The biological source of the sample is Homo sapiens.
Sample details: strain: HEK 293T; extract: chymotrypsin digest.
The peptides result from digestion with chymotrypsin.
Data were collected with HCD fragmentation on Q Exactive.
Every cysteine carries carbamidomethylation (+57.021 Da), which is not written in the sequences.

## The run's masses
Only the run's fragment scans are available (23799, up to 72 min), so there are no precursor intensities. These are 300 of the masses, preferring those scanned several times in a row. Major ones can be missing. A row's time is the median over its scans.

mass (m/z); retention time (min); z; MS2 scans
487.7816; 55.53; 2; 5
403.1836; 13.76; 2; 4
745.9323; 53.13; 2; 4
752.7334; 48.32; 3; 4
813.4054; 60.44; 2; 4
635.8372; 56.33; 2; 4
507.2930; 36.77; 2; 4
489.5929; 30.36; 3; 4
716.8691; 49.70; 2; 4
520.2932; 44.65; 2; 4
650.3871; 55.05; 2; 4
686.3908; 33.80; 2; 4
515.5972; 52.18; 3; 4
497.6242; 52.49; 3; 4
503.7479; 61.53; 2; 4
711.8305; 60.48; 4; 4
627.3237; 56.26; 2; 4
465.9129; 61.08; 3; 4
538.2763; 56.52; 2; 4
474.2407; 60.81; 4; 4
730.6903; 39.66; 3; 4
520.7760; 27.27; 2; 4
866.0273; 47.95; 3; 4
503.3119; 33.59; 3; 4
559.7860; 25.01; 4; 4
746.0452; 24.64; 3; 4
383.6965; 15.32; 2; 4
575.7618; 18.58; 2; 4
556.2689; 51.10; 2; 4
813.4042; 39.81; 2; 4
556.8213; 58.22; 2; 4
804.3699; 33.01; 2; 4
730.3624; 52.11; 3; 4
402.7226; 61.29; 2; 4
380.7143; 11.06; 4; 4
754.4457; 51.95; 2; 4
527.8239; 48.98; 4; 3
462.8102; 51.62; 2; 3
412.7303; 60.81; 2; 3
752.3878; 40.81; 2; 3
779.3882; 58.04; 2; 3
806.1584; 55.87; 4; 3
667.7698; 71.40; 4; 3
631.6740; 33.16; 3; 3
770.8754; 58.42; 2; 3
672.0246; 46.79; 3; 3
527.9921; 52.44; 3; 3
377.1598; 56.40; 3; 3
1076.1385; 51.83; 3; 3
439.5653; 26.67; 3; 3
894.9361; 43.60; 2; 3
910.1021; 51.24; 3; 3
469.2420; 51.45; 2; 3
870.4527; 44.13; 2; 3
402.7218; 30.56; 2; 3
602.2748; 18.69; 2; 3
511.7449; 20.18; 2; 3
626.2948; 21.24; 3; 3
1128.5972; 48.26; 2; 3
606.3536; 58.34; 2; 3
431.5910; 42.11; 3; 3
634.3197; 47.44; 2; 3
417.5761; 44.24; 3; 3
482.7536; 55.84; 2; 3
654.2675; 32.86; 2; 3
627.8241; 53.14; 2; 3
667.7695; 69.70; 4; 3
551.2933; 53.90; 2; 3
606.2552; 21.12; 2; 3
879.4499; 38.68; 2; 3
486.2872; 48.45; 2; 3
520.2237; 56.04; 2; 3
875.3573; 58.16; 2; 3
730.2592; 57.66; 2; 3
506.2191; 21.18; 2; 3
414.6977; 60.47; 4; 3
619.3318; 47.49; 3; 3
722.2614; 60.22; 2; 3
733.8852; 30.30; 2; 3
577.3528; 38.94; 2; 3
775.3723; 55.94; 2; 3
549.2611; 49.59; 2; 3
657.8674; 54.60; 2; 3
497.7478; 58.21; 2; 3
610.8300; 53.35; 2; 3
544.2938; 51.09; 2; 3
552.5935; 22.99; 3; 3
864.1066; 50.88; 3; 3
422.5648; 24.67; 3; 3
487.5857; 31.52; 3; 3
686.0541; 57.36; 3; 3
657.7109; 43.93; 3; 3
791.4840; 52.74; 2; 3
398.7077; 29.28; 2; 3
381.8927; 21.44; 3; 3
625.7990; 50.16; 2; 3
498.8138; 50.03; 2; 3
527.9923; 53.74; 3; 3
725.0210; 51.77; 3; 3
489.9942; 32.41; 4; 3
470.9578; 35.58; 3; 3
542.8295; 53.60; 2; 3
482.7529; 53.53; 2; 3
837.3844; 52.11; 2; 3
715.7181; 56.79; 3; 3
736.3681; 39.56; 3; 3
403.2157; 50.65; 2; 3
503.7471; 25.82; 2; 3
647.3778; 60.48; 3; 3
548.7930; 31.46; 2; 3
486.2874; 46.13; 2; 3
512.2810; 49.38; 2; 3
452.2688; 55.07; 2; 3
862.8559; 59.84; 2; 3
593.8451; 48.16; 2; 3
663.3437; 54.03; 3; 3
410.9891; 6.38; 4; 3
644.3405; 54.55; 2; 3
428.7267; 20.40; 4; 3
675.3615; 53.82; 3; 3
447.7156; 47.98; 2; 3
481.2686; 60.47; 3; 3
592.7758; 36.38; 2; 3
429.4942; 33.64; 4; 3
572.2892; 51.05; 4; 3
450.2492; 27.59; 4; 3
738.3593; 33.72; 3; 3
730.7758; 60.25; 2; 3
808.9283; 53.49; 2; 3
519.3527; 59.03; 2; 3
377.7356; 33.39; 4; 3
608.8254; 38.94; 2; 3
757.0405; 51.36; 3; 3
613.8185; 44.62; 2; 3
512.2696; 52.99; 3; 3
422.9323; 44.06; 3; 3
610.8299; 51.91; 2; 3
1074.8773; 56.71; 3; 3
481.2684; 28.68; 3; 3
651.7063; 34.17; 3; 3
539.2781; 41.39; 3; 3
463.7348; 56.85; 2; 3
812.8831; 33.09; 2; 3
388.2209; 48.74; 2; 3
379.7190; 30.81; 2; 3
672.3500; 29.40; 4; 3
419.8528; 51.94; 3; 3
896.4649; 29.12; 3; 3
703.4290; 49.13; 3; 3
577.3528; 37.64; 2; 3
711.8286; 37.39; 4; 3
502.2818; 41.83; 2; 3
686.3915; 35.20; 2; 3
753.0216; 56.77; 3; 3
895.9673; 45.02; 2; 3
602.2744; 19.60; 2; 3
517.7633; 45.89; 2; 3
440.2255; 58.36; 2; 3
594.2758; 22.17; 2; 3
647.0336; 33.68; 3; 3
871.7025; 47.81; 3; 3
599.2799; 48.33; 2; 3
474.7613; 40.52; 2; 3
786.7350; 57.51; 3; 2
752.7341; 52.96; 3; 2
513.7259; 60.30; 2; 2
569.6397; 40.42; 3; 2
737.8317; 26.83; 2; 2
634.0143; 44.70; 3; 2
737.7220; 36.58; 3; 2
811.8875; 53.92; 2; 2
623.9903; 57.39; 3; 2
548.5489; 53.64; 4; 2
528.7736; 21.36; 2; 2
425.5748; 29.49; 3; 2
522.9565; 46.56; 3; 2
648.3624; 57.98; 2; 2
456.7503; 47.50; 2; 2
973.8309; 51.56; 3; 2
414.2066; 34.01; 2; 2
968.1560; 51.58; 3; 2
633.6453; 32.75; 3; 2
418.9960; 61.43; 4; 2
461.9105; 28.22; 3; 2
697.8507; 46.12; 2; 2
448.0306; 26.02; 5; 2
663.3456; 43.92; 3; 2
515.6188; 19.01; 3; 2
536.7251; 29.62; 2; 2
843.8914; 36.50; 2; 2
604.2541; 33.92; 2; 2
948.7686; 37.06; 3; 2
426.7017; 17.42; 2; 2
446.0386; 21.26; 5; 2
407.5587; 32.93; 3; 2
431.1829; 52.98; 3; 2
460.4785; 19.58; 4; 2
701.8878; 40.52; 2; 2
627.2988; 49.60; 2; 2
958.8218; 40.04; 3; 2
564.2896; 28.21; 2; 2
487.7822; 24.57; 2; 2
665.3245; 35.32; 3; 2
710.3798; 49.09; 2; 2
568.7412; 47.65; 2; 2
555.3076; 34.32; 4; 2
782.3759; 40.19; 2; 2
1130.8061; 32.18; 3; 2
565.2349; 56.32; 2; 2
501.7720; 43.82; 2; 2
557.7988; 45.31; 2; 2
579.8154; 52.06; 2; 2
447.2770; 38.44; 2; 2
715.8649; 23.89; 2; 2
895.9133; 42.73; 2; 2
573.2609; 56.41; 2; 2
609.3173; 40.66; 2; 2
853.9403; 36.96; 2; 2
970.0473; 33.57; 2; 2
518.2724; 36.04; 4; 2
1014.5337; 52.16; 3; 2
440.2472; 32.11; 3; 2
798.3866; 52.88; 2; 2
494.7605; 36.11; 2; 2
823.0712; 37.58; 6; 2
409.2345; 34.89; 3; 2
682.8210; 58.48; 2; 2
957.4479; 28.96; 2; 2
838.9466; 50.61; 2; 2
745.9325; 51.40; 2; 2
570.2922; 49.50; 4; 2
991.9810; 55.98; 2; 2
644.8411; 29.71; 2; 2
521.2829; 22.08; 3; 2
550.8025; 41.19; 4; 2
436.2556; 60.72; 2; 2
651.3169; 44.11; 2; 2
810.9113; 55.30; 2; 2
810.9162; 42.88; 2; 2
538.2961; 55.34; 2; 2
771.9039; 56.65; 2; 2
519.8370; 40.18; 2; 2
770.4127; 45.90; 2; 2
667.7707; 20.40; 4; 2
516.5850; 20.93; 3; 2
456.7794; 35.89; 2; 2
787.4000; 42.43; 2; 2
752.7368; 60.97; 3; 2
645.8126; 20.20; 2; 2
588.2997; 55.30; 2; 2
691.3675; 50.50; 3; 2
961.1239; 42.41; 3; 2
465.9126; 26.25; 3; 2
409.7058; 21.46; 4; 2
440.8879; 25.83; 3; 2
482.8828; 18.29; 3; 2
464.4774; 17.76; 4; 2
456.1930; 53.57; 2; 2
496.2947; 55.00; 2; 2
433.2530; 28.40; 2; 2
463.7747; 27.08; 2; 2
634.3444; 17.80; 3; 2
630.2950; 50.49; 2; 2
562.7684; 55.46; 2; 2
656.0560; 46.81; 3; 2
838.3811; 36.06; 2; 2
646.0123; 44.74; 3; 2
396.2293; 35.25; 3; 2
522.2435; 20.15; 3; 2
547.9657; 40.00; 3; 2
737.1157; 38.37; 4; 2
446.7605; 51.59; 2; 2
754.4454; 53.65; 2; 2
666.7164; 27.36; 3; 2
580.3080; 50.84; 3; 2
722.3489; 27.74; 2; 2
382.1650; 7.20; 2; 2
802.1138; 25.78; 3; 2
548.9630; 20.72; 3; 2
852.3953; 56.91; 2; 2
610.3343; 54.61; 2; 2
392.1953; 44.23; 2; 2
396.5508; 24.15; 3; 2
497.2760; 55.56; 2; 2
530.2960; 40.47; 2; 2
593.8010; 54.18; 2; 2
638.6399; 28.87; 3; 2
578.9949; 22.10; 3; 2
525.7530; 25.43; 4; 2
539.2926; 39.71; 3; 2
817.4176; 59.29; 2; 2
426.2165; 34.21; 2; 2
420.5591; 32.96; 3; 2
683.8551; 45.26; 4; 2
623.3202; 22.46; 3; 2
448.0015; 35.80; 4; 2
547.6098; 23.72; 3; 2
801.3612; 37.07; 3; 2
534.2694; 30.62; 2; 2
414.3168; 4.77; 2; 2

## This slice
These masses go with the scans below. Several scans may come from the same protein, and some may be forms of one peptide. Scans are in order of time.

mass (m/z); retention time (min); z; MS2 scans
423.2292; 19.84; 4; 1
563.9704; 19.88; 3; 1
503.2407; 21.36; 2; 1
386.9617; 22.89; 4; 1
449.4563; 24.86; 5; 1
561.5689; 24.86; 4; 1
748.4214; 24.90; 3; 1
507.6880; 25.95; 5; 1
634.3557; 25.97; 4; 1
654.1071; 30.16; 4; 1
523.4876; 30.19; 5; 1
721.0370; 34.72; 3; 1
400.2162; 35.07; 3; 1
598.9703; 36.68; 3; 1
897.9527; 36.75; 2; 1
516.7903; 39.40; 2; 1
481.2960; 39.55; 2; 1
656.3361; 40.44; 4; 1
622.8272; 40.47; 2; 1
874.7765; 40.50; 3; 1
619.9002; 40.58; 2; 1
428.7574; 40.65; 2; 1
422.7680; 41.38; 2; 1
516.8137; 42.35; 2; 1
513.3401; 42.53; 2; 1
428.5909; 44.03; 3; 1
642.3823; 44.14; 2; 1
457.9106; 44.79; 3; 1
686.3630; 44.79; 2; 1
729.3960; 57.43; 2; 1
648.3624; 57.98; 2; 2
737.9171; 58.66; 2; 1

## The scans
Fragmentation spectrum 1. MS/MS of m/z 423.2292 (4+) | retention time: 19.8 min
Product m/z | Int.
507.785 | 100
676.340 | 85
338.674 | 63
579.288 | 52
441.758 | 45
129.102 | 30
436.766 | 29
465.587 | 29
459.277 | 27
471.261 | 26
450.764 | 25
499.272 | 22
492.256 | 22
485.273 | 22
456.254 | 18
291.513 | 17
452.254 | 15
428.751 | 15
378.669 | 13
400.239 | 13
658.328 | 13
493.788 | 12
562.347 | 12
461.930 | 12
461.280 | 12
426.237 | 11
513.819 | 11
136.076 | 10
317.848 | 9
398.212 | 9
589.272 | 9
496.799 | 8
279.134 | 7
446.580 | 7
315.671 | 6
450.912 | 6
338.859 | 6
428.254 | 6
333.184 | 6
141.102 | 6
Best hit: LRKRMNTNPSRGPY, 99%
Interpreted peaks:
- Imm-Y, 136.08
- y2, 279.13
- y6 2+, 338.67
- b8 3+, 338.86
- int(PSRG), 398.21
- b6 2+, 400.24
- b7-H2O 2+, 441.76
- b7 2+, 450.76
- b11 3+, 452.25
- b12 3+, 471.26
- y4, 492.26
- b8-NH3 2+, 499.27
- b8 2+, 507.79
- y5, 579.29
- y6-H2O, 658.33
- y6, 676.34

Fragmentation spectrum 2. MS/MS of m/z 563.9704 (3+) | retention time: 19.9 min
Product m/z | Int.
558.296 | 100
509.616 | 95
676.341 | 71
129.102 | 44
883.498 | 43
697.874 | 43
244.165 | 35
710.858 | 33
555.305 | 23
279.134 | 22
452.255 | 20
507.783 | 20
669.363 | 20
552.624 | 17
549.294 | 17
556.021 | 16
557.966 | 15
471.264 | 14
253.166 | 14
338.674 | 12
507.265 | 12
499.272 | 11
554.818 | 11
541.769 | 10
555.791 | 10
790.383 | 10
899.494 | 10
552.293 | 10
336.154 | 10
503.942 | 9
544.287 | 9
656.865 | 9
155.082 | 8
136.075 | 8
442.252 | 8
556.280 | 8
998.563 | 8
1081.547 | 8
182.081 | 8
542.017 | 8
The same neutral mass as scan 1, in a different charge state and at about the same time. Shared peaks include that scan's b8 2+, y2, y6 and y6 2+.
Best hit: LRKRMNTNPSRGPY, 90%
Interpreted peaks:
- Imm-Y, 136.08
- int(GP), 155.08
- y1, 182.08
- b2-NH3, 253.17
- y2, 279.13
- y3, 336.15
- y6 2+, 338.67
- b7-NH3 2+, 442.25
- b8-NH3 2+, 499.27
- b8 2+, 507.78
- prec-H2O 3+, 557.97
- prec-NH3 3+, 558.30
- b11-NH3 2+, 669.36
- y6, 676.34
- b12-NH3 2+, 697.87
- y12 2+, 710.86
- y7, 790.38
- b7-NH3, 883.50

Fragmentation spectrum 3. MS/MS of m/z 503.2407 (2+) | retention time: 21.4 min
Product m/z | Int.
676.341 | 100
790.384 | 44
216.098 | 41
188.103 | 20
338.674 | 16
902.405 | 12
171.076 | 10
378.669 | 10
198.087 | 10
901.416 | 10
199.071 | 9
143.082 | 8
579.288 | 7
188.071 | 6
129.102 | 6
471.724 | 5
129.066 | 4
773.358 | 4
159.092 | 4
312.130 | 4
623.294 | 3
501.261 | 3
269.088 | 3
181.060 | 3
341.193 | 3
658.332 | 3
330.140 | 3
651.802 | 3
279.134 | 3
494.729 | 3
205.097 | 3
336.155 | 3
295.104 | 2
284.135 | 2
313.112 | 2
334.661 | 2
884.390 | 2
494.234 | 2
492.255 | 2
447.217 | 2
Compared with scan 1, this peptide measures about 684.42 Da lighter. Recurring here: scan 1's y2, y4, y5, y6 and y6 2+.
Best hit: NTNPSRGPY, 99%
Interpreted peaks:
- a2, 188.10
- b2-H2O, 198.09
- b2-NH3, 199.07
- b2, 216.10
- y2, 279.13
- b3-H2O, 312.13
- b3-NH3, 313.11
- b3, 330.14
- y3, 336.16
- y6 2+, 338.67
- int(PSR), 341.19
- y4, 492.26
- prec-H2O 2+, 494.23
- prec-NH3 2+, 494.73
- y5, 579.29
- y6-H2O, 658.33
- y6, 676.34
- y7-NH3, 773.36
- y7, 790.38

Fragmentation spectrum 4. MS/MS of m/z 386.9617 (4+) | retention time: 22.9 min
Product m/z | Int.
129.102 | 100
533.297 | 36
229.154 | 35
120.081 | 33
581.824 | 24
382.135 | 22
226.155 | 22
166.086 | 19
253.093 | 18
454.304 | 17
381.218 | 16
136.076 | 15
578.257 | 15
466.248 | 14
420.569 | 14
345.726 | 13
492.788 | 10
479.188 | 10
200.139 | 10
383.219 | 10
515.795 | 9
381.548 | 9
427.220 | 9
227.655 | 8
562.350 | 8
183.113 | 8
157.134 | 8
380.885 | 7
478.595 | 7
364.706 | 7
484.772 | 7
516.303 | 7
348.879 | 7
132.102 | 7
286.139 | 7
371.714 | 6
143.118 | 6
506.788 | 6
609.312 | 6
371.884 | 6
Best hit: DGIPPPYDKKKRM, 99%
Interpreted peaks:
- Imm-Y, 136.08
- b3, 286.14
- y5 2+, 345.73
- y10 3+, 420.57
- y7 2+, 484.77
- y8 2+, 533.30
- y4, 562.35
- y9 2+, 581.82

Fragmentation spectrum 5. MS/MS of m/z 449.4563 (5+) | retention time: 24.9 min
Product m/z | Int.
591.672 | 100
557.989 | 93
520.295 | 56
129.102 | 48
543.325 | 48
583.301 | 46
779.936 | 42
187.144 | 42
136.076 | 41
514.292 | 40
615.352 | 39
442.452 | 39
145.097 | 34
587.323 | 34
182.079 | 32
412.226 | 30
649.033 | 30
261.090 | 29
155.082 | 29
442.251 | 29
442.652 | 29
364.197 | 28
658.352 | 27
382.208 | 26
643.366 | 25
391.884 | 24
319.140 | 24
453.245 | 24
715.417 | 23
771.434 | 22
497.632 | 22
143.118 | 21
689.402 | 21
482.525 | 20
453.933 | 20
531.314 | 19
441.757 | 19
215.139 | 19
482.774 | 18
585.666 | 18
Best hit: QAVTATLEEKRKEKAKIHY, 90%
Interpreted peaks:
- Imm-Y, 136.08
- y1, 182.08
- int(TL-CO), 187.14
- int(TL), 215.14
- y2, 319.14
- b4-H2O, 382.21
- b5-H2O, 453.25
- y12 3+, 520.30
- y13 3+, 557.99
- y14 3+, 591.67
- y15 3+, 615.35
- y16 3+, 649.03
- y11 2+, 715.42
- y12 2+, 779.94

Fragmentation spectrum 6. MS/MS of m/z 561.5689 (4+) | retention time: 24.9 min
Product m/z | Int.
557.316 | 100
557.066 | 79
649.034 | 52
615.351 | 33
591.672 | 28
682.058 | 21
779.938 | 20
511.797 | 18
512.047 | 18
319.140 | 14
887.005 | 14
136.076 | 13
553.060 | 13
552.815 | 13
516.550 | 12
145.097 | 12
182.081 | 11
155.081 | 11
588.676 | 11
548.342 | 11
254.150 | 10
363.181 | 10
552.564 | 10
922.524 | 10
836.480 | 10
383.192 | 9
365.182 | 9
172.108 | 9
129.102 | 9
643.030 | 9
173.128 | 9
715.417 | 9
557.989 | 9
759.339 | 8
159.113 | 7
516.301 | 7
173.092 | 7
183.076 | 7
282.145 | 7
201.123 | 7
The same neutral mass as scan 5, in a different charge state and at about the same time. Recurring here: scan 5's y1, y2, y11 2+, y12 2+, y13 3+, y14 3+, y15 3+ and y16 3+.
Best hit: QAVTATLEEKRKEKAKIHY, 99%
Interpreted peaks:
- Imm-Y, 136.08
- int(TA-CO), 145.10
- int(TA-H2O), 155.08
- a2, 172.11
- int(TA), 173.09
- int(VT-CO), 173.13
- y1, 182.08
- b2-NH3, 183.08
- int(VT), 201.12
- b3-NH3, 282.15
- y2, 319.14
- b4-NH3, 383.19
- y17 4+, 511.80
- y17 4+ 13C, 512.05
- prec-H2O 4+, 557.07
- prec-NH3 4+, 557.32
- y13 3+, 557.99
- y14 3+, 591.67
- y15 3+, 615.35
- y16 3+, 649.03
- y17 3+, 682.06
- y11 2+, 715.42
- y12 2+, 779.94
- y13 2+, 836.48
- y14 2+, 887.01
- y15 2+, 922.52

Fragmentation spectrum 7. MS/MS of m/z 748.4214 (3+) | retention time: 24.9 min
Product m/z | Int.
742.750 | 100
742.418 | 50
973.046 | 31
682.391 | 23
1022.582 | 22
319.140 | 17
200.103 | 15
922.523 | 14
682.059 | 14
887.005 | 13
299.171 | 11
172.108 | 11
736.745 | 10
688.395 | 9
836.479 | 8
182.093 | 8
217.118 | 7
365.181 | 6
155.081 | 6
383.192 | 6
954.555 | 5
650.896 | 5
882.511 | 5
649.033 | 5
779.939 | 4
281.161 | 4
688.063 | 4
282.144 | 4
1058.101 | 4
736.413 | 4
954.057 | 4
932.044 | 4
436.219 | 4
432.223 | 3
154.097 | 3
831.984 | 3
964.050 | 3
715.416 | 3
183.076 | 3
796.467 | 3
Same neutral mass as scan 5, at another charge and at about the same time. The peaks in common include scan 5's y2, y11 2+, y12 2+ and y16 3+.
Best hit: QAVTATLEEKRKEKAKIHY, 99%
Interpreted peaks:
- a2, 172.11
- b2-H2O, 182.09
- b2-NH3, 183.08
- b2, 200.10
- b3-H2O, 281.16
- b3-NH3, 282.14
- b3, 299.17
- y2, 319.14
- b4-NH3, 383.19
- y3, 432.22
- y16 3+, 649.03
- y10 2+, 650.90
- y17 3+, 682.06
- y17 3+ 13C, 682.39
- y11 2+, 715.42
- prec-H2O 3+, 742.42
- prec-NH3 3+, 742.75
- y12 2+, 779.94
- y13 2+, 836.48
- y14 2+, 887.01
- y15 2+, 922.52
- b17-H2O 2+, 954.06
- b17-NH3 2+, 954.56
- y16-H2O 2+, 964.05
- y16 2+, 973.05
- y17 2+, 1022.58
- y18 2+, 1058.10

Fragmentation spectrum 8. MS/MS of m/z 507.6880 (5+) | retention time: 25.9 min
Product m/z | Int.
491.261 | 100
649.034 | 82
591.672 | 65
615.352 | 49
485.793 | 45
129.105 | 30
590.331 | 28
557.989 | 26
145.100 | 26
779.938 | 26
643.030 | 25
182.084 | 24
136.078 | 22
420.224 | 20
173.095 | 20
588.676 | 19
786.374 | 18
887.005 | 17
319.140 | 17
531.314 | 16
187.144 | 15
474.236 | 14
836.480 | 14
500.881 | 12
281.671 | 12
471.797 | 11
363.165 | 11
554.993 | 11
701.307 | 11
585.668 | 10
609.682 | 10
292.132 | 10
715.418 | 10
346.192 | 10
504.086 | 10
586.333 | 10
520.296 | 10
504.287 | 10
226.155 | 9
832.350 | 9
Relative to scan 6, this peptide measures about 291.16 Da heavier. Shared peaks include that scan's y11 2+, y12 2+, y13 2+, y13 3+, y14 2+, y14 3+, y15 3+ and y16 3+.
Best hit: KYQAVTATLEEKRKEKAKIHY, 99%
Interpreted peaks:
- Imm-Y, 136.08
- y2, 319.14
- b6 2+, 346.19
- int(YQA), 363.17
- b3, 420.22
- b4-NH3, 474.24
- b4, 491.26
- prec-H2O 5+, 504.09
- prec-NH3 5+, 504.29
- y12 3+, 520.30
- y13 3+, 557.99
- b5, 590.33
- y14 3+, 591.67
- y15 3+, 615.35
- y16 3+, 649.03
- y11 2+, 715.42
- y12 2+, 779.94
- y13 2+, 836.48
- y14 2+, 887.01

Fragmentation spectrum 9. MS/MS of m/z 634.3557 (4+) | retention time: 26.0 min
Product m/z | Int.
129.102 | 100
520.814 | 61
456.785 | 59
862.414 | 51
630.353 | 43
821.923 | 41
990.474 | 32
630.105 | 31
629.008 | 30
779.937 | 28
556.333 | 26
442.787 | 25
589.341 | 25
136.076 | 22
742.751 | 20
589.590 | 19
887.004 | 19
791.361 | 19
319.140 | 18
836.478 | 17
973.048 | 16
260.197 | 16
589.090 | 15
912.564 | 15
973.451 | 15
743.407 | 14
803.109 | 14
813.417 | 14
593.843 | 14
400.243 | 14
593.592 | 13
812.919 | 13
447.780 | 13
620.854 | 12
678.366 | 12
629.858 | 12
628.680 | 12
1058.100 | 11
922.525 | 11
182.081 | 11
Same neutral mass as scan 8, in a different charge state and at about the same time. The peaks in common include that scan's y2, y12 2+, y13 2+ and y14 2+.
Best hit: KYQAVTATLEEKRKEKAKIHY, 90%
Interpreted peaks:
- Imm-Y, 136.08
- y1, 182.08
- y2, 319.14
- prec-H2O 4+, 629.86
- prec-NH3 4+, 630.11
- prec-NH3 4+ 13C, 630.35
- y12 2+, 779.94
- y13 2+, 836.48
- y14 2+, 887.00
- y15 2+, 922.53
- y16 2+, 973.05
- y18 2+, 1058.10

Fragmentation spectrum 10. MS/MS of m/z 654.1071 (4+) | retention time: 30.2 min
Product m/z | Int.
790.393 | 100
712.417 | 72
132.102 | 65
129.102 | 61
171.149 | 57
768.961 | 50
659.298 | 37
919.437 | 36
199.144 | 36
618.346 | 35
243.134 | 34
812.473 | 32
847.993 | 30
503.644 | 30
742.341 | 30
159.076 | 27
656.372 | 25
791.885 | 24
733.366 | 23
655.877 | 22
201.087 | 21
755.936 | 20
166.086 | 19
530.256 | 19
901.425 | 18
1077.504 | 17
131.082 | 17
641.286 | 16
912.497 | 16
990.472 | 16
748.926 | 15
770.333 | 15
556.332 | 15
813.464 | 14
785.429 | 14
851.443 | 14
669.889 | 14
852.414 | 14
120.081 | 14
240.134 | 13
Best hit: VVEKAEQQKKAAIISAEGDSKAAEL, 99%
Interpreted peaks:
- int(SA-CO), 131.08
- y1, 132.10
- int(SA), 159.08
- a2, 171.15
- b2, 199.14
- int(AE), 201.09
- y2-H2O, 243.13
- y11-H2O 2+, 530.26
- y6, 618.35
- b12 2+, 655.88
- b13 2+, 712.42
- y7, 733.37
- b14 2+, 768.96
- y8, 790.39
- b15 2+, 812.47
- b16 2+, 847.99
- y9-H2O, 901.43
- y9, 919.44
- y10, 990.47
- y11, 1077.50

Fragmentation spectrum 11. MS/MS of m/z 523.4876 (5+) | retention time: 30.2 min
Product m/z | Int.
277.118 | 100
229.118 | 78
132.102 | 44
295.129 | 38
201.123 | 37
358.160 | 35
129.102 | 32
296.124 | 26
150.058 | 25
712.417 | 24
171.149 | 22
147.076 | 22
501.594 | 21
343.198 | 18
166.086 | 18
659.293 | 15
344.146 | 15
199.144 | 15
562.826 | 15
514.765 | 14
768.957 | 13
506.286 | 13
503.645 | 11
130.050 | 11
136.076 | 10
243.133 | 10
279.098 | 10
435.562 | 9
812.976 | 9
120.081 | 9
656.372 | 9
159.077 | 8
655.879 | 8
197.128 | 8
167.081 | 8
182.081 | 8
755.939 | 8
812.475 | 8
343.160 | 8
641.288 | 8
The same neutral mass as scan 10, in a different charge state and at about the same time. Recurring here: that scan's b2, b12 2+, b13 2+, b14 2+, b15 2+ and y1.
Best hit: VVEKAEQQKKAAIISAEGDSKAAEL, 90%
Interpreted peaks:
- y1, 132.10
- a2, 171.15
- b2, 199.14
- y2-H2O, 243.13
- b12 2+, 655.88
- b13 2+, 712.42
- b14 2+, 768.96
- b15 2+, 812.48
- b15 2+ 13C, 812.98

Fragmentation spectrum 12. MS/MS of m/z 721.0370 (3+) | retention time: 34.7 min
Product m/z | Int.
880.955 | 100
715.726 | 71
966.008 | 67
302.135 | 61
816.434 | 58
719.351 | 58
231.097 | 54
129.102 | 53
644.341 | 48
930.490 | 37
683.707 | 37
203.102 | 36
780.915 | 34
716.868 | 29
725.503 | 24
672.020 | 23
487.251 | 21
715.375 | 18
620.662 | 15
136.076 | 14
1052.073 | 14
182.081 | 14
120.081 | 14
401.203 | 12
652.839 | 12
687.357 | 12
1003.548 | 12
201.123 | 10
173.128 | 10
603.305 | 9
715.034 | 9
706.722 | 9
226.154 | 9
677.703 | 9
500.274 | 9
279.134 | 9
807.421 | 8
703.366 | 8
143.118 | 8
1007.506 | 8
Best hit: TEAVEAKQVAQQEAERARF, 90%
Interpreted peaks:
- Imm-F, 120.08
- a2, 203.10
- b2, 231.10
- b3, 302.14
- b4, 401.20
- y10 2+, 603.31
- y16 3+, 620.66
- y17 3+, 644.34
- y11 2+, 652.84
- y18 3+, 687.36
- prec-H2O 3+, 715.03
- prec-H2O 3+ 13C, 715.38
- y12 2+, 716.87
- y13 2+, 780.92
- y14-H2O 2+, 807.42
- y14 2+, 816.43
- y15 2+, 880.96
- y16 2+, 930.49
- y17 2+, 966.01

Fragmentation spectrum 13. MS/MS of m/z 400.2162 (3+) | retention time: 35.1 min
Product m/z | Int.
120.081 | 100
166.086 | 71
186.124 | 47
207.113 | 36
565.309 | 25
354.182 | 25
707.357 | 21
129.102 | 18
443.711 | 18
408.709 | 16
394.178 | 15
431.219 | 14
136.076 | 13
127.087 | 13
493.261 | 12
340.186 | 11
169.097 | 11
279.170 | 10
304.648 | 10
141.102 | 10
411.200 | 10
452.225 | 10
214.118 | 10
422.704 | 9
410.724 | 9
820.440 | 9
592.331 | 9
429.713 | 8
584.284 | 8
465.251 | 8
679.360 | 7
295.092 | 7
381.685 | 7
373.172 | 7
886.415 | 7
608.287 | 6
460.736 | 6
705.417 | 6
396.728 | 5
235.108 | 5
Best hit: NVDAGHRAVIF, 90%
Interpreted peaks:
- Imm-F, 120.08
- y1, 166.09
- a2, 186.12
- b2, 214.12
- y2, 279.17
- b8 2+, 411.20
- b9-NH3 2+, 452.23
- b9 2+, 460.74
- y9 2+, 493.26

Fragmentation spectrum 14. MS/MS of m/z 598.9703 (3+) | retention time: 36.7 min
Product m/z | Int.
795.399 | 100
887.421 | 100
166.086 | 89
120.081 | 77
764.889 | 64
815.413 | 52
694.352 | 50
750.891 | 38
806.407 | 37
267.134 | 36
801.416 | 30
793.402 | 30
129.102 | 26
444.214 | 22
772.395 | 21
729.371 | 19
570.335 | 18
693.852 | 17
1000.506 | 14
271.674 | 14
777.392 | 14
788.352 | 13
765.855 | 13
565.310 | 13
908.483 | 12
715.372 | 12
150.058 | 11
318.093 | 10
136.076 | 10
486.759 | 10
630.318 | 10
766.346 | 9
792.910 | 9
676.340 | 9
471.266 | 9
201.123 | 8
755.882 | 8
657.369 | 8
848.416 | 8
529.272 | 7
Best hit: VSRQVSDDLTERAATF, 99%
Interpreted peaks:
- Imm-F, 120.08
- y1, 166.09
- y2, 267.13
- int(SDD), 318.09
- b8 2+, 444.21
- b4, 471.27
- y5, 565.31
- b5, 570.34
- b6, 657.37
- y6-H2O, 676.34
- b12 2+, 693.85
- y6, 694.35
- b13 2+, 729.37
- b14-H2O 2+, 755.88
- b14 2+, 764.89
- b7, 772.40
- y7-H2O, 777.39
- y7, 795.40
- b15-H2O 2+, 806.41
- b15 2+, 815.41
- y15 2+, 848.42
- b8, 887.42
- y8, 908.48
- b9, 1000.51

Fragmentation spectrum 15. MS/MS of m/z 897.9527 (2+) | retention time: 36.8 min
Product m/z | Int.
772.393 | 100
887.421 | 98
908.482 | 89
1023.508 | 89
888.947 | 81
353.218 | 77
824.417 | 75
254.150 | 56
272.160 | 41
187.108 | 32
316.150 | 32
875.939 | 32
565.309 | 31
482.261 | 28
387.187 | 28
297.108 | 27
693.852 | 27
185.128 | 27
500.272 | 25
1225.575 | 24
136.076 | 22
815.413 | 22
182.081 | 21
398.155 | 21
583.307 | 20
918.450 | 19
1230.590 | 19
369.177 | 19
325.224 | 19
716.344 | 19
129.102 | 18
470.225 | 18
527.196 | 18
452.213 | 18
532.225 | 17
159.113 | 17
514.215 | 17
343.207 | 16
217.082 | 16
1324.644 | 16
The same neutral mass as scan 14, at another charge and at about the same time. Recurring here: that scan's b7, b8, b12 2+, b15 2+, y5 and y8.
Best hit: VSRQVSDDLTERAATF, 99%
Interpreted peaks:
- a2, 159.11
- b2, 187.11
- b3, 343.21
- y5, 565.31
- b12 2+, 693.85
- b7, 772.39
- b15 2+, 815.41
- b8, 887.42
- prec-H2O 2+, 888.95
- y8, 908.48
- y9, 1023.51
- y11, 1225.58
- b11, 1230.59
- y12, 1324.64

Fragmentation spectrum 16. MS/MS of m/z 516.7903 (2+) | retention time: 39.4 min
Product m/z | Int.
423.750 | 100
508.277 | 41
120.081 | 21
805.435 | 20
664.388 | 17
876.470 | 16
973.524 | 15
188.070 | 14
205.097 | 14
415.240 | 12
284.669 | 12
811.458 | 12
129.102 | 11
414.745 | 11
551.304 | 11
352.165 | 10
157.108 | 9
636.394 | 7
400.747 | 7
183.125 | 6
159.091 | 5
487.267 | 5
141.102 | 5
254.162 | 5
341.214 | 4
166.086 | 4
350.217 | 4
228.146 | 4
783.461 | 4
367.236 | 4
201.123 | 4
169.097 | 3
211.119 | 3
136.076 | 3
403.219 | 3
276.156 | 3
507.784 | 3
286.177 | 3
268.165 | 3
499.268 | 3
Best hit: RAPSRIFW, 99%
Interpreted peaks:
- Imm-F, 120.08
- int(AP-CO), 141.10
- Imm-W, 159.09
- int(AP), 169.10
- y1, 205.10
- b2-NH3, 211.12
- b2, 228.15
- b5-NH3 2+, 276.16
- b5 2+, 284.67
- b6 2+, 341.21
- y2, 352.17
- y6 2+, 403.22
- b7 2+, 414.75
- prec-H2O 2+, 507.78
- prec-NH3 2+, 508.28
- b5-NH3, 551.30
- b6-NH3, 664.39
- y6, 805.44
- b7-NH3, 811.46
- y7, 876.47

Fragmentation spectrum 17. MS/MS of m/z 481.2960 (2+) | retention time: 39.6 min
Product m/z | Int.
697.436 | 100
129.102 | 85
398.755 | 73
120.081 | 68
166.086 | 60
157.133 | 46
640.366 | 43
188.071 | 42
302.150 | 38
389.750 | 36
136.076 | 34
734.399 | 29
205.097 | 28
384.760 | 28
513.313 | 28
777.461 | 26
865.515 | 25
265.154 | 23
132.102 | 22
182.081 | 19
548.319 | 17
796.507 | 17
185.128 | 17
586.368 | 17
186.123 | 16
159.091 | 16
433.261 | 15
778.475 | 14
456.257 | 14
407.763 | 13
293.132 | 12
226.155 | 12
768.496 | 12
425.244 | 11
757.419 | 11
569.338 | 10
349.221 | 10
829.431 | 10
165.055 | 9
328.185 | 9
Best hit: ALDRLKVF, 99%
Interpreted peaks:
- Imm-F, 120.08
- a2, 157.13
- y1, 166.09
- b2, 185.13
- y2, 265.15
- b6 2+, 349.22
- b7-H2O 2+, 389.75
- b7 2+, 398.76
- b4, 456.26
- int(DRLK), 513.31
- b5, 569.34
- b6, 697.44
- y6, 777.46
- b7, 796.51

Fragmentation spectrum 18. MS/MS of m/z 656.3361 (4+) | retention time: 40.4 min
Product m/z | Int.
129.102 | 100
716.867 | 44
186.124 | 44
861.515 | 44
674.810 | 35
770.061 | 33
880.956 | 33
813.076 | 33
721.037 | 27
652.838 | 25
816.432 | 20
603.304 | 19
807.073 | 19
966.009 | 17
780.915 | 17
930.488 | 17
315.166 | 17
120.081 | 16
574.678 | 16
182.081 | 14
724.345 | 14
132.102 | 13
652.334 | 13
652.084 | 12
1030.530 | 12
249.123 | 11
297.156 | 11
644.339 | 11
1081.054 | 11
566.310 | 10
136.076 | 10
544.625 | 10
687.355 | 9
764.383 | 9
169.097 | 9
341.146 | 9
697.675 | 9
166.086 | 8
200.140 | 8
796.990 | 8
Against scan 12, the neutral mass is about 461.23 Da heavier. Recurring here: scan 12's y12 2+, y13 2+, y14 2+, y15 2+, y16 2+, y17 2+, y17 3+ and y18 3+.
Best hit: GKEFTEAVEAKQVAQQEAERARF, 99%
Interpreted peaks:
- Imm-F, 120.08
- y1, 166.09
- b2-NH3, 169.10
- b2, 186.12
- int(AK), 200.14
- int(FT), 249.12
- b3-H2O, 297.16
- b3, 315.17
- y14 3+, 544.63
- y10 2+, 603.30
- y17 3+, 644.34
- prec-NH3 4+, 652.08
- prec-NH3 4+ 13C, 652.33
- y11 2+, 652.84
- y18 3+, 687.36
- y12 2+, 716.87
- y19 3+, 721.04
- y20 3+, 770.06
- y13 2+, 780.92
- y21 3+, 813.08
- y14 2+, 816.43
- y15 2+, 880.96
- y16 2+, 930.49
- y17 2+, 966.01
- y18 2+, 1030.53
- y19 2+, 1081.05

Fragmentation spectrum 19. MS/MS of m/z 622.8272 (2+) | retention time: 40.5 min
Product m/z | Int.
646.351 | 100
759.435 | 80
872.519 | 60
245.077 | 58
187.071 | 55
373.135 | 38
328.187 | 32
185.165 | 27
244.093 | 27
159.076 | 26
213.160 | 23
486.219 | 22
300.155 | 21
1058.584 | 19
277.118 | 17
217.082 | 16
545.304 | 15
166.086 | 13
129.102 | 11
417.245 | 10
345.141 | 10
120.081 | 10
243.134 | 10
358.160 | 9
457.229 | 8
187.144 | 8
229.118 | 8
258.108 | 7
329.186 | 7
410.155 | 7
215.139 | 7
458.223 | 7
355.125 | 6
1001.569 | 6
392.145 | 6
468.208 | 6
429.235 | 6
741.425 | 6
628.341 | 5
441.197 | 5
Best hit: DAGELITQREL, 99%
Interpreted peaks:
- a2, 159.08
- b2, 187.07
- int(IT-CO), 187.14
- int(IT), 215.14
- y2-H2O, 243.13
- b3, 244.09
- int(AGE), 258.11
- int(GEL), 300.16
- a4, 345.14
- b4-H2O, 355.13
- b4, 373.14
- y3, 417.25
- a5, 458.22
- b5-H2O, 468.21
- b5, 486.22
- y4, 545.30
- y5-H2O, 628.34
- y5, 646.35
- y6-H2O, 741.43
- y6, 759.44
- y7, 872.52
- y8, 1001.57
- y9, 1058.58

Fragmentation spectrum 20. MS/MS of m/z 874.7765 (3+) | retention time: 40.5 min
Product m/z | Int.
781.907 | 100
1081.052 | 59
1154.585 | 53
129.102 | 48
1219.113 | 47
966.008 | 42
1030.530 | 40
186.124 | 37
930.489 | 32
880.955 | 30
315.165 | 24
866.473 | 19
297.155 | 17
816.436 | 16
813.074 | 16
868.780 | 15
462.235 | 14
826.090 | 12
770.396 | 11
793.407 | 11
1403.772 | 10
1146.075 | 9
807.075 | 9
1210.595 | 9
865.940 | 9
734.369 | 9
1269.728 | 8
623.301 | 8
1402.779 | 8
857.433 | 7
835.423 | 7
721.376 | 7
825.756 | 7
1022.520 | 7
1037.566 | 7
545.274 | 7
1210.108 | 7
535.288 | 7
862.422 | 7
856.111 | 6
The same neutral mass as scan 18, at another charge and at about the same time. Shared peaks include that scan's b3, y14 2+, y15 2+, y16 2+, y17 2+, y18 2+, y19 2+ and y21 3+.
Best hit: GKEFTEAVEAKQVAQQEAERARF, 90%
Interpreted peaks:
- b2, 186.12
- b3-H2O, 297.16
- b3, 315.17
- b4, 462.24
- b5-H2O, 545.27
- y21 3+, 813.07
- y14 2+, 816.44
- b8, 862.42
- prec-H2O 3+, 868.78
- y15 2+, 880.96
- y16 2+, 930.49
- y17 2+, 966.01
- y18 2+, 1030.53
- y19 2+, 1081.05
- y20-NH3 2+, 1146.08
- y20 2+, 1154.59
- y21-H2O 2+, 1210.11
- y21-NH3 2+, 1210.60
- y21 2+, 1219.11

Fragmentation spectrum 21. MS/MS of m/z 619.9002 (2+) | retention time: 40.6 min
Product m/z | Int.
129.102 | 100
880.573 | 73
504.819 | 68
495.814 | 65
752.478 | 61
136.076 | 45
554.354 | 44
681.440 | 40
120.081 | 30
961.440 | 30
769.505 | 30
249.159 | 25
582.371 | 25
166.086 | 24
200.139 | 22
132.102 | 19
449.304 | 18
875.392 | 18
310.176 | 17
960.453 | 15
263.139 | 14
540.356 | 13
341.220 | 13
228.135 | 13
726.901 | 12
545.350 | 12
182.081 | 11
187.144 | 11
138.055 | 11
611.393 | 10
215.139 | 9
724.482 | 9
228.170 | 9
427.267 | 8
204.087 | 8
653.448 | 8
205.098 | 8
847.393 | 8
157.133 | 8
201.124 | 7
Best hit: GRLAAIVAKQVL, 99%
Interpreted peaks:
- y1, 132.10
- int(AK), 200.14
- int(QV), 228.14
- y3-H2O, 341.22
- int(VAKQ), 427.27
- b10-H2O 2+, 495.81
- b10 2+, 504.82
- b11-H2O 2+, 545.35
- b11 2+, 554.35
- b6, 582.37
- prec-NH3 2+, 611.39
- a7, 653.45
- b7, 681.44
- a8, 724.48
- b8, 752.48
- b9, 880.57

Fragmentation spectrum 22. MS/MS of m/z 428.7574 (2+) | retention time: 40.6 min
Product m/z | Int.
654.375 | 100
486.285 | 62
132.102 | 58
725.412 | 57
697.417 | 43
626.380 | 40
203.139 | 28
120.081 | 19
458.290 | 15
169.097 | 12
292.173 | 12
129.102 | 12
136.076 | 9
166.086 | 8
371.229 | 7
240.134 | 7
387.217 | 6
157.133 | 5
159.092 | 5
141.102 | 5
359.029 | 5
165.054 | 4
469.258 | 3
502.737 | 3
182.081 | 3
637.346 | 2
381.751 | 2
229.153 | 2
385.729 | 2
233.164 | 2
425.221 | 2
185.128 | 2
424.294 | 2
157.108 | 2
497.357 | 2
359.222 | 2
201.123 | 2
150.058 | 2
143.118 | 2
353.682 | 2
Best hit: RMVVPAAL, 99%
Interpreted peaks:
- y1, 132.10
- int(PA-CO), 141.10
- int(PA), 169.10
- y2-H2O, 185.13
- y2, 203.14
- int(PAA), 240.13
- b5 2+, 292.17
- a3, 359.22
- y4, 371.23
- b3, 387.22
- a4, 458.29
- b4-NH3, 469.26
- b4, 486.29
- a6, 626.38
- b6-NH3, 637.35
- b6, 654.38
- a7, 697.42
- b7, 725.41

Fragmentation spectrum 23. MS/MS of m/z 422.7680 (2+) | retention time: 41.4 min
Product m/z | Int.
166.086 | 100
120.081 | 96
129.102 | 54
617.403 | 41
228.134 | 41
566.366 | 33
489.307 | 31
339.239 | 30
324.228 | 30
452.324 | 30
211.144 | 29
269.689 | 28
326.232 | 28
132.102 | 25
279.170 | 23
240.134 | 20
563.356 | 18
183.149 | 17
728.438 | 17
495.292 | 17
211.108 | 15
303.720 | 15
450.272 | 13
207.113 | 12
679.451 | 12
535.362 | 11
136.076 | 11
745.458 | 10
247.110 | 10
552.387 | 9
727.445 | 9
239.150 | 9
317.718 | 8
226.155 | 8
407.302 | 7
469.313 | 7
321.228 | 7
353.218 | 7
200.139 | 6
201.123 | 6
Best hit: VQKPIIF, 99%
Interpreted peaks:
- Imm-F, 120.08
- y1, 166.09
- int(PI-CO), 183.15
- a2, 200.14
- b2-NH3, 211.11
- int(PI), 211.14
- int(KP), 226.16
- b2, 228.13
- y2, 279.17
- int(PII), 324.23
- int(KPI), 339.24
- int(KPII), 452.32
- y4, 489.31
- b5, 566.37
- y5, 617.40
- b6, 679.45
- y6-NH3, 728.44
- y6, 745.46

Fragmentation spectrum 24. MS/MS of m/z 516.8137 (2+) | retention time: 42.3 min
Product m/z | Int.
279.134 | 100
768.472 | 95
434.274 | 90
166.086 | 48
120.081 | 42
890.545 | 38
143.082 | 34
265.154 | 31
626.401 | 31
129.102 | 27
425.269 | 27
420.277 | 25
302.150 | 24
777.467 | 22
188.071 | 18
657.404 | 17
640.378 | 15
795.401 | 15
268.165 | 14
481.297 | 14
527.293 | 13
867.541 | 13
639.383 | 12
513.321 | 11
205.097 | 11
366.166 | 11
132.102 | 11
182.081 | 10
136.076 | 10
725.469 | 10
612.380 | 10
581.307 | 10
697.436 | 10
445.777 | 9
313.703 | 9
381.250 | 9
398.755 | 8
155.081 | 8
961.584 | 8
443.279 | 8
Compared with scan 17, this peptide measures about 71.04 Da heavier. The peaks in common include that scan's y1, y2 and y6. Shifted by that mass, divided by the ion's charge: scan 17's b4 to 527.29 (b5 here), b5 to 640.38 (b6 here), b6 to 768.47 (b7 here), b7 to 867.54 (b8 here), b7 2+ to 434.27 (b8 2+ here).
Best hit: AALDRLKVF, 99%
Interpreted peaks:
- Imm-F, 120.08
- b2, 143.08
- y1, 166.09
- y2, 265.15
- b8-H2O 2+, 425.27
- b8 2+, 434.27
- y7 2+, 445.78
- y8 2+, 481.30
- b5, 527.29
- a6, 612.38
- b6, 640.38
- b7, 768.47
- y6, 777.47
- b8, 867.54
- y7, 890.55
- y8, 961.58

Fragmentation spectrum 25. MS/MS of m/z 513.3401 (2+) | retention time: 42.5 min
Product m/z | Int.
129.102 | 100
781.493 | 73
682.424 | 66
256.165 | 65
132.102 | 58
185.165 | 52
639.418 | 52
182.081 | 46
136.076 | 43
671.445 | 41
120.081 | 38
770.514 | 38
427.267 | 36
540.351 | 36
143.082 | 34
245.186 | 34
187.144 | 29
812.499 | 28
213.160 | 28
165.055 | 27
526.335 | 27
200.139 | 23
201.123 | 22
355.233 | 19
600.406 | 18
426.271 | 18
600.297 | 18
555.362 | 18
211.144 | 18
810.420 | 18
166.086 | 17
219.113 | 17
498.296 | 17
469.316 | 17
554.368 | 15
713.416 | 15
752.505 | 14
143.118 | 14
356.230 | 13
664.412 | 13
Best hit: AAIVAKQVLL, 99%
Interpreted peaks:
- y1, 132.10
- b2, 143.08
- y2, 245.19
- b3, 256.17
- b4, 355.23
- int(KQV), 356.23
- b5, 426.27
- int(VAKQ), 427.27
- int(KQVL), 469.32
- b6, 554.37
- y5, 600.41
- b7-H2O, 664.41
- y6, 671.45
- b7, 682.42
- y7, 770.51
- b8, 781.49

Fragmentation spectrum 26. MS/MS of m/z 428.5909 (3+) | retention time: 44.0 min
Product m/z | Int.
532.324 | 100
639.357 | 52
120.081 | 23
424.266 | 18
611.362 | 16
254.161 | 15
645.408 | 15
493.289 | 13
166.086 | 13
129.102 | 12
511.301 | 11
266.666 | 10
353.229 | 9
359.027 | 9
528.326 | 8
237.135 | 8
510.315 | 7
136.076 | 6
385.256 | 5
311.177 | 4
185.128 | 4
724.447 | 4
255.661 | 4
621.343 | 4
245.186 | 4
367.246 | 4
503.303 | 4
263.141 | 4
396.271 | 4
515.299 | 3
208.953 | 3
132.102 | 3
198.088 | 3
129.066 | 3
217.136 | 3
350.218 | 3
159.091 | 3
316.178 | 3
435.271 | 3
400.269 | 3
Best hit: RPVASQLPRIF, 99%
Interpreted peaks:
- Imm-F, 120.08
- y1, 166.09
- b2-NH3, 237.14
- b2, 254.16
- y4 2+, 266.67
- b6-H2O 2+, 311.18
- b3, 353.23
- int(LPR), 367.25
- a4, 396.27
- b4, 424.27
- y3, 435.27
- b5-H2O, 493.29
- b9 2+, 503.30
- b5, 511.30
- y4-NH3, 515.30
- y4, 532.32
- a6, 611.36
- b6-H2O, 621.34
- b6, 639.36
- y5, 645.41

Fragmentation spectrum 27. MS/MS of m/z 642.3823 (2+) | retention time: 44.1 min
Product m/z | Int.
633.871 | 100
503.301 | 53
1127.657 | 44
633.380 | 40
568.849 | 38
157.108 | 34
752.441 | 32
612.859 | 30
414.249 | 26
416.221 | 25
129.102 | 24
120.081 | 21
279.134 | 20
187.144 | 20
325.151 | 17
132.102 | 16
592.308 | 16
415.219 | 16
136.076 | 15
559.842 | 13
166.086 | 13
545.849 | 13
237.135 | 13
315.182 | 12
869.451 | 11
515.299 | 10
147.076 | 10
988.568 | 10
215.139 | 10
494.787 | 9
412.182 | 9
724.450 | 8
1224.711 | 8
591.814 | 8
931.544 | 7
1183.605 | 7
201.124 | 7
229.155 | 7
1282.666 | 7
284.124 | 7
Best hit: RPVASQLPRIF, 99%
Interpreted peaks:
- Imm-F, 120.08
- y1, 166.09
- b2-NH3, 237.14
- b9-NH3 2+, 494.79
- b9 2+, 503.30
- y4-NH3, 515.30
- b10 2+, 559.84
- prec-H2O 2+, 633.38
- prec-NH3 2+, 633.87
- a7, 724.45
- b7, 752.44
- y8, 931.54
- b9-NH3, 988.57
- y10, 1127.66

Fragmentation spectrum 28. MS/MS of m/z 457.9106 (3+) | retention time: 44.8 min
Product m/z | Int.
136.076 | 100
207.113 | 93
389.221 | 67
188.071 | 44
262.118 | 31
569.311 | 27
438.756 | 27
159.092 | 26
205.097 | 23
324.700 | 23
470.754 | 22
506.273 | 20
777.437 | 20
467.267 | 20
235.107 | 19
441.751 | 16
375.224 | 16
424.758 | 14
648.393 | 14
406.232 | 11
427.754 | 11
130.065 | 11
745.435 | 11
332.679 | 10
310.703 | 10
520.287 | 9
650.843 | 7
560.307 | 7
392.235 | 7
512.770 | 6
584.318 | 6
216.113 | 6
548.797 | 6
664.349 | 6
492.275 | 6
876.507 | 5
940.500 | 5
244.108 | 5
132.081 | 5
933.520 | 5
Best hit: AYLGRLAHEVGW, 99%
Interpreted peaks:
- Imm-Y, 136.08
- Imm-W, 159.09
- y1, 205.10
- a2, 207.11
- b2, 235.11
- y2-H2O, 244.11
- y2, 262.12
- b8 2+, 441.75
- b9 2+, 506.27
- y9 2+, 512.77
- y10-H2O 2+, 560.31
- y10 2+, 569.31
- b11 2+, 584.32
- y11 2+, 650.84
- b7, 745.44

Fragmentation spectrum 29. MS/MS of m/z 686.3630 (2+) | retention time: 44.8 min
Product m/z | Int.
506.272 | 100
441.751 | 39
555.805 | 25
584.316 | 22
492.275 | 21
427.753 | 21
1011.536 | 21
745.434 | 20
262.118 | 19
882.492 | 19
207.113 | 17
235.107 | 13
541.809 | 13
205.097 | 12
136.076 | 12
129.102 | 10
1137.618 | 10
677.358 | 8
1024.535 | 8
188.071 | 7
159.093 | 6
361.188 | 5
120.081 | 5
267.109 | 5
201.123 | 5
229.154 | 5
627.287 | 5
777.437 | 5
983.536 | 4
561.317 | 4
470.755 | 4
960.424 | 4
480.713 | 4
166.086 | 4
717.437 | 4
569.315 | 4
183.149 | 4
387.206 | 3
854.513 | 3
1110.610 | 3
Same neutral mass as scan 28, at another charge and at about the same time. Shared peaks include scan 28's b2, b7, b8 2+, b9 2+, b11 2+, y1, y2 and y10 2+.
Best hit: AYLGRLAHEVGW, 99%
Interpreted peaks:
- Imm-Y, 136.08
- Imm-W, 159.09
- y1, 205.10
- a2, 207.11
- b2, 235.11
- y2, 262.12
- int(HE), 267.11
- y3, 361.19
- b4-H2O, 387.21
- b8 2+, 441.75
- b9 2+, 506.27
- b10 2+, 555.81
- b5, 561.32
- y10 2+, 569.32
- b11 2+, 584.32
- y5, 627.29
- prec-H2O 2+, 677.36
- a7, 717.44
- b7, 745.43
- b8, 882.49
- a9, 983.54
- b9, 1011.54
- y9, 1024.54
- b10, 1110.61
- y10, 1137.62

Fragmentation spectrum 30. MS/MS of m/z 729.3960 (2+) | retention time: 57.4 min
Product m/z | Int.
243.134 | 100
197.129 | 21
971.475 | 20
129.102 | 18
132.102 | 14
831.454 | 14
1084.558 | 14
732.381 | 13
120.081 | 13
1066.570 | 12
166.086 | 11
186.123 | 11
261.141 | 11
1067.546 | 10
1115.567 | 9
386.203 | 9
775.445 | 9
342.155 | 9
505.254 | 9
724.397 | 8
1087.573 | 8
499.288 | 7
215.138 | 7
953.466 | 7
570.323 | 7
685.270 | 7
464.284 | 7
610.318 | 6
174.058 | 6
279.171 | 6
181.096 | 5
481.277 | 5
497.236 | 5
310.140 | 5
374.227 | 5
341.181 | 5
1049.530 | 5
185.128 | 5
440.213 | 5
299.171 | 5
Best hit: IANSLATAGDGLIEL, 99%
Interpreted peaks:
- y1, 132.10
- b2, 185.13
- y2-H2O, 243.13
- y2, 261.14
- b3, 299.17
- y3, 374.23
- b4, 386.20
- b5-H2O, 481.28
- b5, 499.29
- b6, 570.32
- b8-H2O, 724.40
- b11-H2O, 953.47
- b11, 971.48
- b12-NH3, 1067.55
- b12, 1084.56

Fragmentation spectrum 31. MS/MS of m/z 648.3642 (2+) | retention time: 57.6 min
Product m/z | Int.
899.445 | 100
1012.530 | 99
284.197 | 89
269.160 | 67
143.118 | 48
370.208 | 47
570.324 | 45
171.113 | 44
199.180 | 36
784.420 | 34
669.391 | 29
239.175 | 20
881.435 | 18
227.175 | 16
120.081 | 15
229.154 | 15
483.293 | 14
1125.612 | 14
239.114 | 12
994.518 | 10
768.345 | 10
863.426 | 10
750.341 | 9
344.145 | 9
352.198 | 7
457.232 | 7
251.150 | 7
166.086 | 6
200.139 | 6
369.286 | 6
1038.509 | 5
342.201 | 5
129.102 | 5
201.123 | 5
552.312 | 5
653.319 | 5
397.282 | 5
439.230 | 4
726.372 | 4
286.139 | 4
Best hit: GLILDDVSLTHL, 99%
Interpreted peaks:
- a2, 143.12
- b2, 171.11
- int(LI-CO), 199.18
- int(SL), 201.12
- int(LI), 227.18
- int(TH), 239.11
- y2-H2O, 251.15
- y2, 269.16
- b3, 284.20
- int(ILD), 342.20
- int(LDD), 344.15
- y3-H2O, 352.20
- a4, 369.29
- y3, 370.21
- b4, 397.28
- int(SLTH), 439.23
- int(ILDD), 457.23
- y4, 483.29
- y5-H2O, 552.31
- y5, 570.32
- y6, 669.39
- y7, 784.42
- y8-H2O, 881.44
- y8, 899.45
- y9-H2O, 994.52
- y9, 1012.53
- y10, 1125.61

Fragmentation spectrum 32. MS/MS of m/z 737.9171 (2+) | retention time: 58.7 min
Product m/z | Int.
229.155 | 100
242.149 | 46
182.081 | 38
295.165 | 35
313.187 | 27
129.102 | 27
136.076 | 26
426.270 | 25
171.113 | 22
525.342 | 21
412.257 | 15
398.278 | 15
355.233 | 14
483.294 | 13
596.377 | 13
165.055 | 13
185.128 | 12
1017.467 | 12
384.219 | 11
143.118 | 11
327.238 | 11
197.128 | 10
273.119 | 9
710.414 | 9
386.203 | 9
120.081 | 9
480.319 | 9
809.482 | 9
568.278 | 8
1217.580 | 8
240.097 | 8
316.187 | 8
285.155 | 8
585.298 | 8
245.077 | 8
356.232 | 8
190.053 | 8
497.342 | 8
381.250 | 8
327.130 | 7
Best hit: GLALAVAGGVVNSALY, 99%
Interpreted peaks:
- Imm-Y, 136.08
- a2, 143.12
- b2, 171.11
- y1, 182.08
- int(LA), 185.13
- b3, 242.15
- int(NSA), 273.12
- int(VAGG), 285.16
- y2, 295.17
- int(VVN), 313.19
- a4, 327.24
- b4, 355.23
- int(NSAL), 386.20
- a5, 398.28
- b5, 426.27
- a6, 497.34
- b6, 525.34
- b7, 596.38
- b9, 710.41
- b10, 809.48

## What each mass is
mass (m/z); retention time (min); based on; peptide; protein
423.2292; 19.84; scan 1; LRKRMNTNPSRGPY; RPL13A
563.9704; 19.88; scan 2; LRKRMNTNPSRGPY; RPL13A
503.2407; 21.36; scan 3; NTNPSRGPY; RPL13A
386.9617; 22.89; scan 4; DGIPPPYDKKKRM; RPL13A (or a close relative)
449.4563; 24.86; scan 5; QAVTATLEEKRKEKAKIHY; RPL13A (or a close relative)
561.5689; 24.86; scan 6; QAVTATLEEKRKEKAKIHY; RPL13A (or a close relative)
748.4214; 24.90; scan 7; QAVTATLEEKRKEKAKIHY; RPL13A (or a close relative)
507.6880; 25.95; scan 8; KYQAVTATLEEKRKEKAKIHY; RPL13A (or a close relative)
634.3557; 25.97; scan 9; KYQAVTATLEEKRKEKAKIHY; RPL13A (or a close relative)
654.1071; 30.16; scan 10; VVEKAEQQKKAAIISAEGDSKAAEL; PHB1
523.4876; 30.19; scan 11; VVEKAEQQKKAAIISAEGDSKAAEL; PHB1
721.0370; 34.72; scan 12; TEAVEAKQVAQQEAERARF; PHB1
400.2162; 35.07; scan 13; NVDAGHRAVIF; PHB1
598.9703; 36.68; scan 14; VSRQVSDDLTERAATF; PHB1
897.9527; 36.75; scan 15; VSRQVSDDLTERAATF; PHB1
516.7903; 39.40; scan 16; RAPSRIFW; RPL13A
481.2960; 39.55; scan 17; ALDRLKVF; RPL13A
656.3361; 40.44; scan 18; GKEFTEAVEAKQVAQQEAERARF; PHB1
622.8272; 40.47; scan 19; DAGELITQREL; PHB1
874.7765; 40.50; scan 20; GKEFTEAVEAKQVAQQEAERARF; PHB1
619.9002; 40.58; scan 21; GRLAAIVAKQVL; RPL13A
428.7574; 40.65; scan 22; RMVVPAAL; RPL13A (or a close relative)
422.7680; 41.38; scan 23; VQKPIIF; PHB1
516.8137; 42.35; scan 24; AALDRLKVF; RPL13A
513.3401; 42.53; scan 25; AAIVAKQVLL; RPL13A
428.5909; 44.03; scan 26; RPVASQLPRIF; PHB1
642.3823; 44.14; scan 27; RPVASQLPRIF; PHB1
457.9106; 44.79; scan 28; AYLGRLAHEVGW; RPL13A
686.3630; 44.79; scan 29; AYLGRLAHEVGW; RPL13A
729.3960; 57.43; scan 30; IANSLATAGDGLIEL; PHB1
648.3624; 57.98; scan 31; GLILDDVSLTHL; PHB1
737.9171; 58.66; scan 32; GLALAVAGGVVNSALY; PHB1

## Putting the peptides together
- Scans 1, 2, 3, 4, 5, 6, 7, 8, 9, 16, 17, 21, 22, 24, 25, 28 and 29: 12 peptides of Large ribosomal subunit protein uL13 (RPL13A, P40429). These scans cover residues 17-29, 58-71, 74-81, 97-124 and 136-168 of its 203 residues. 4 of the peptides could also come from a close relative.
- Scans 10, 11, 12, 13, 14, 15, 18, 19, 20, 23, 26, 27, 30, 31 and 32: 11 peptides of Prohibitin 1 (PHB1, P35232). These scans cover residues 13-39, 61-67, 97-107, 135-173 and 176-238 of its 272 residues.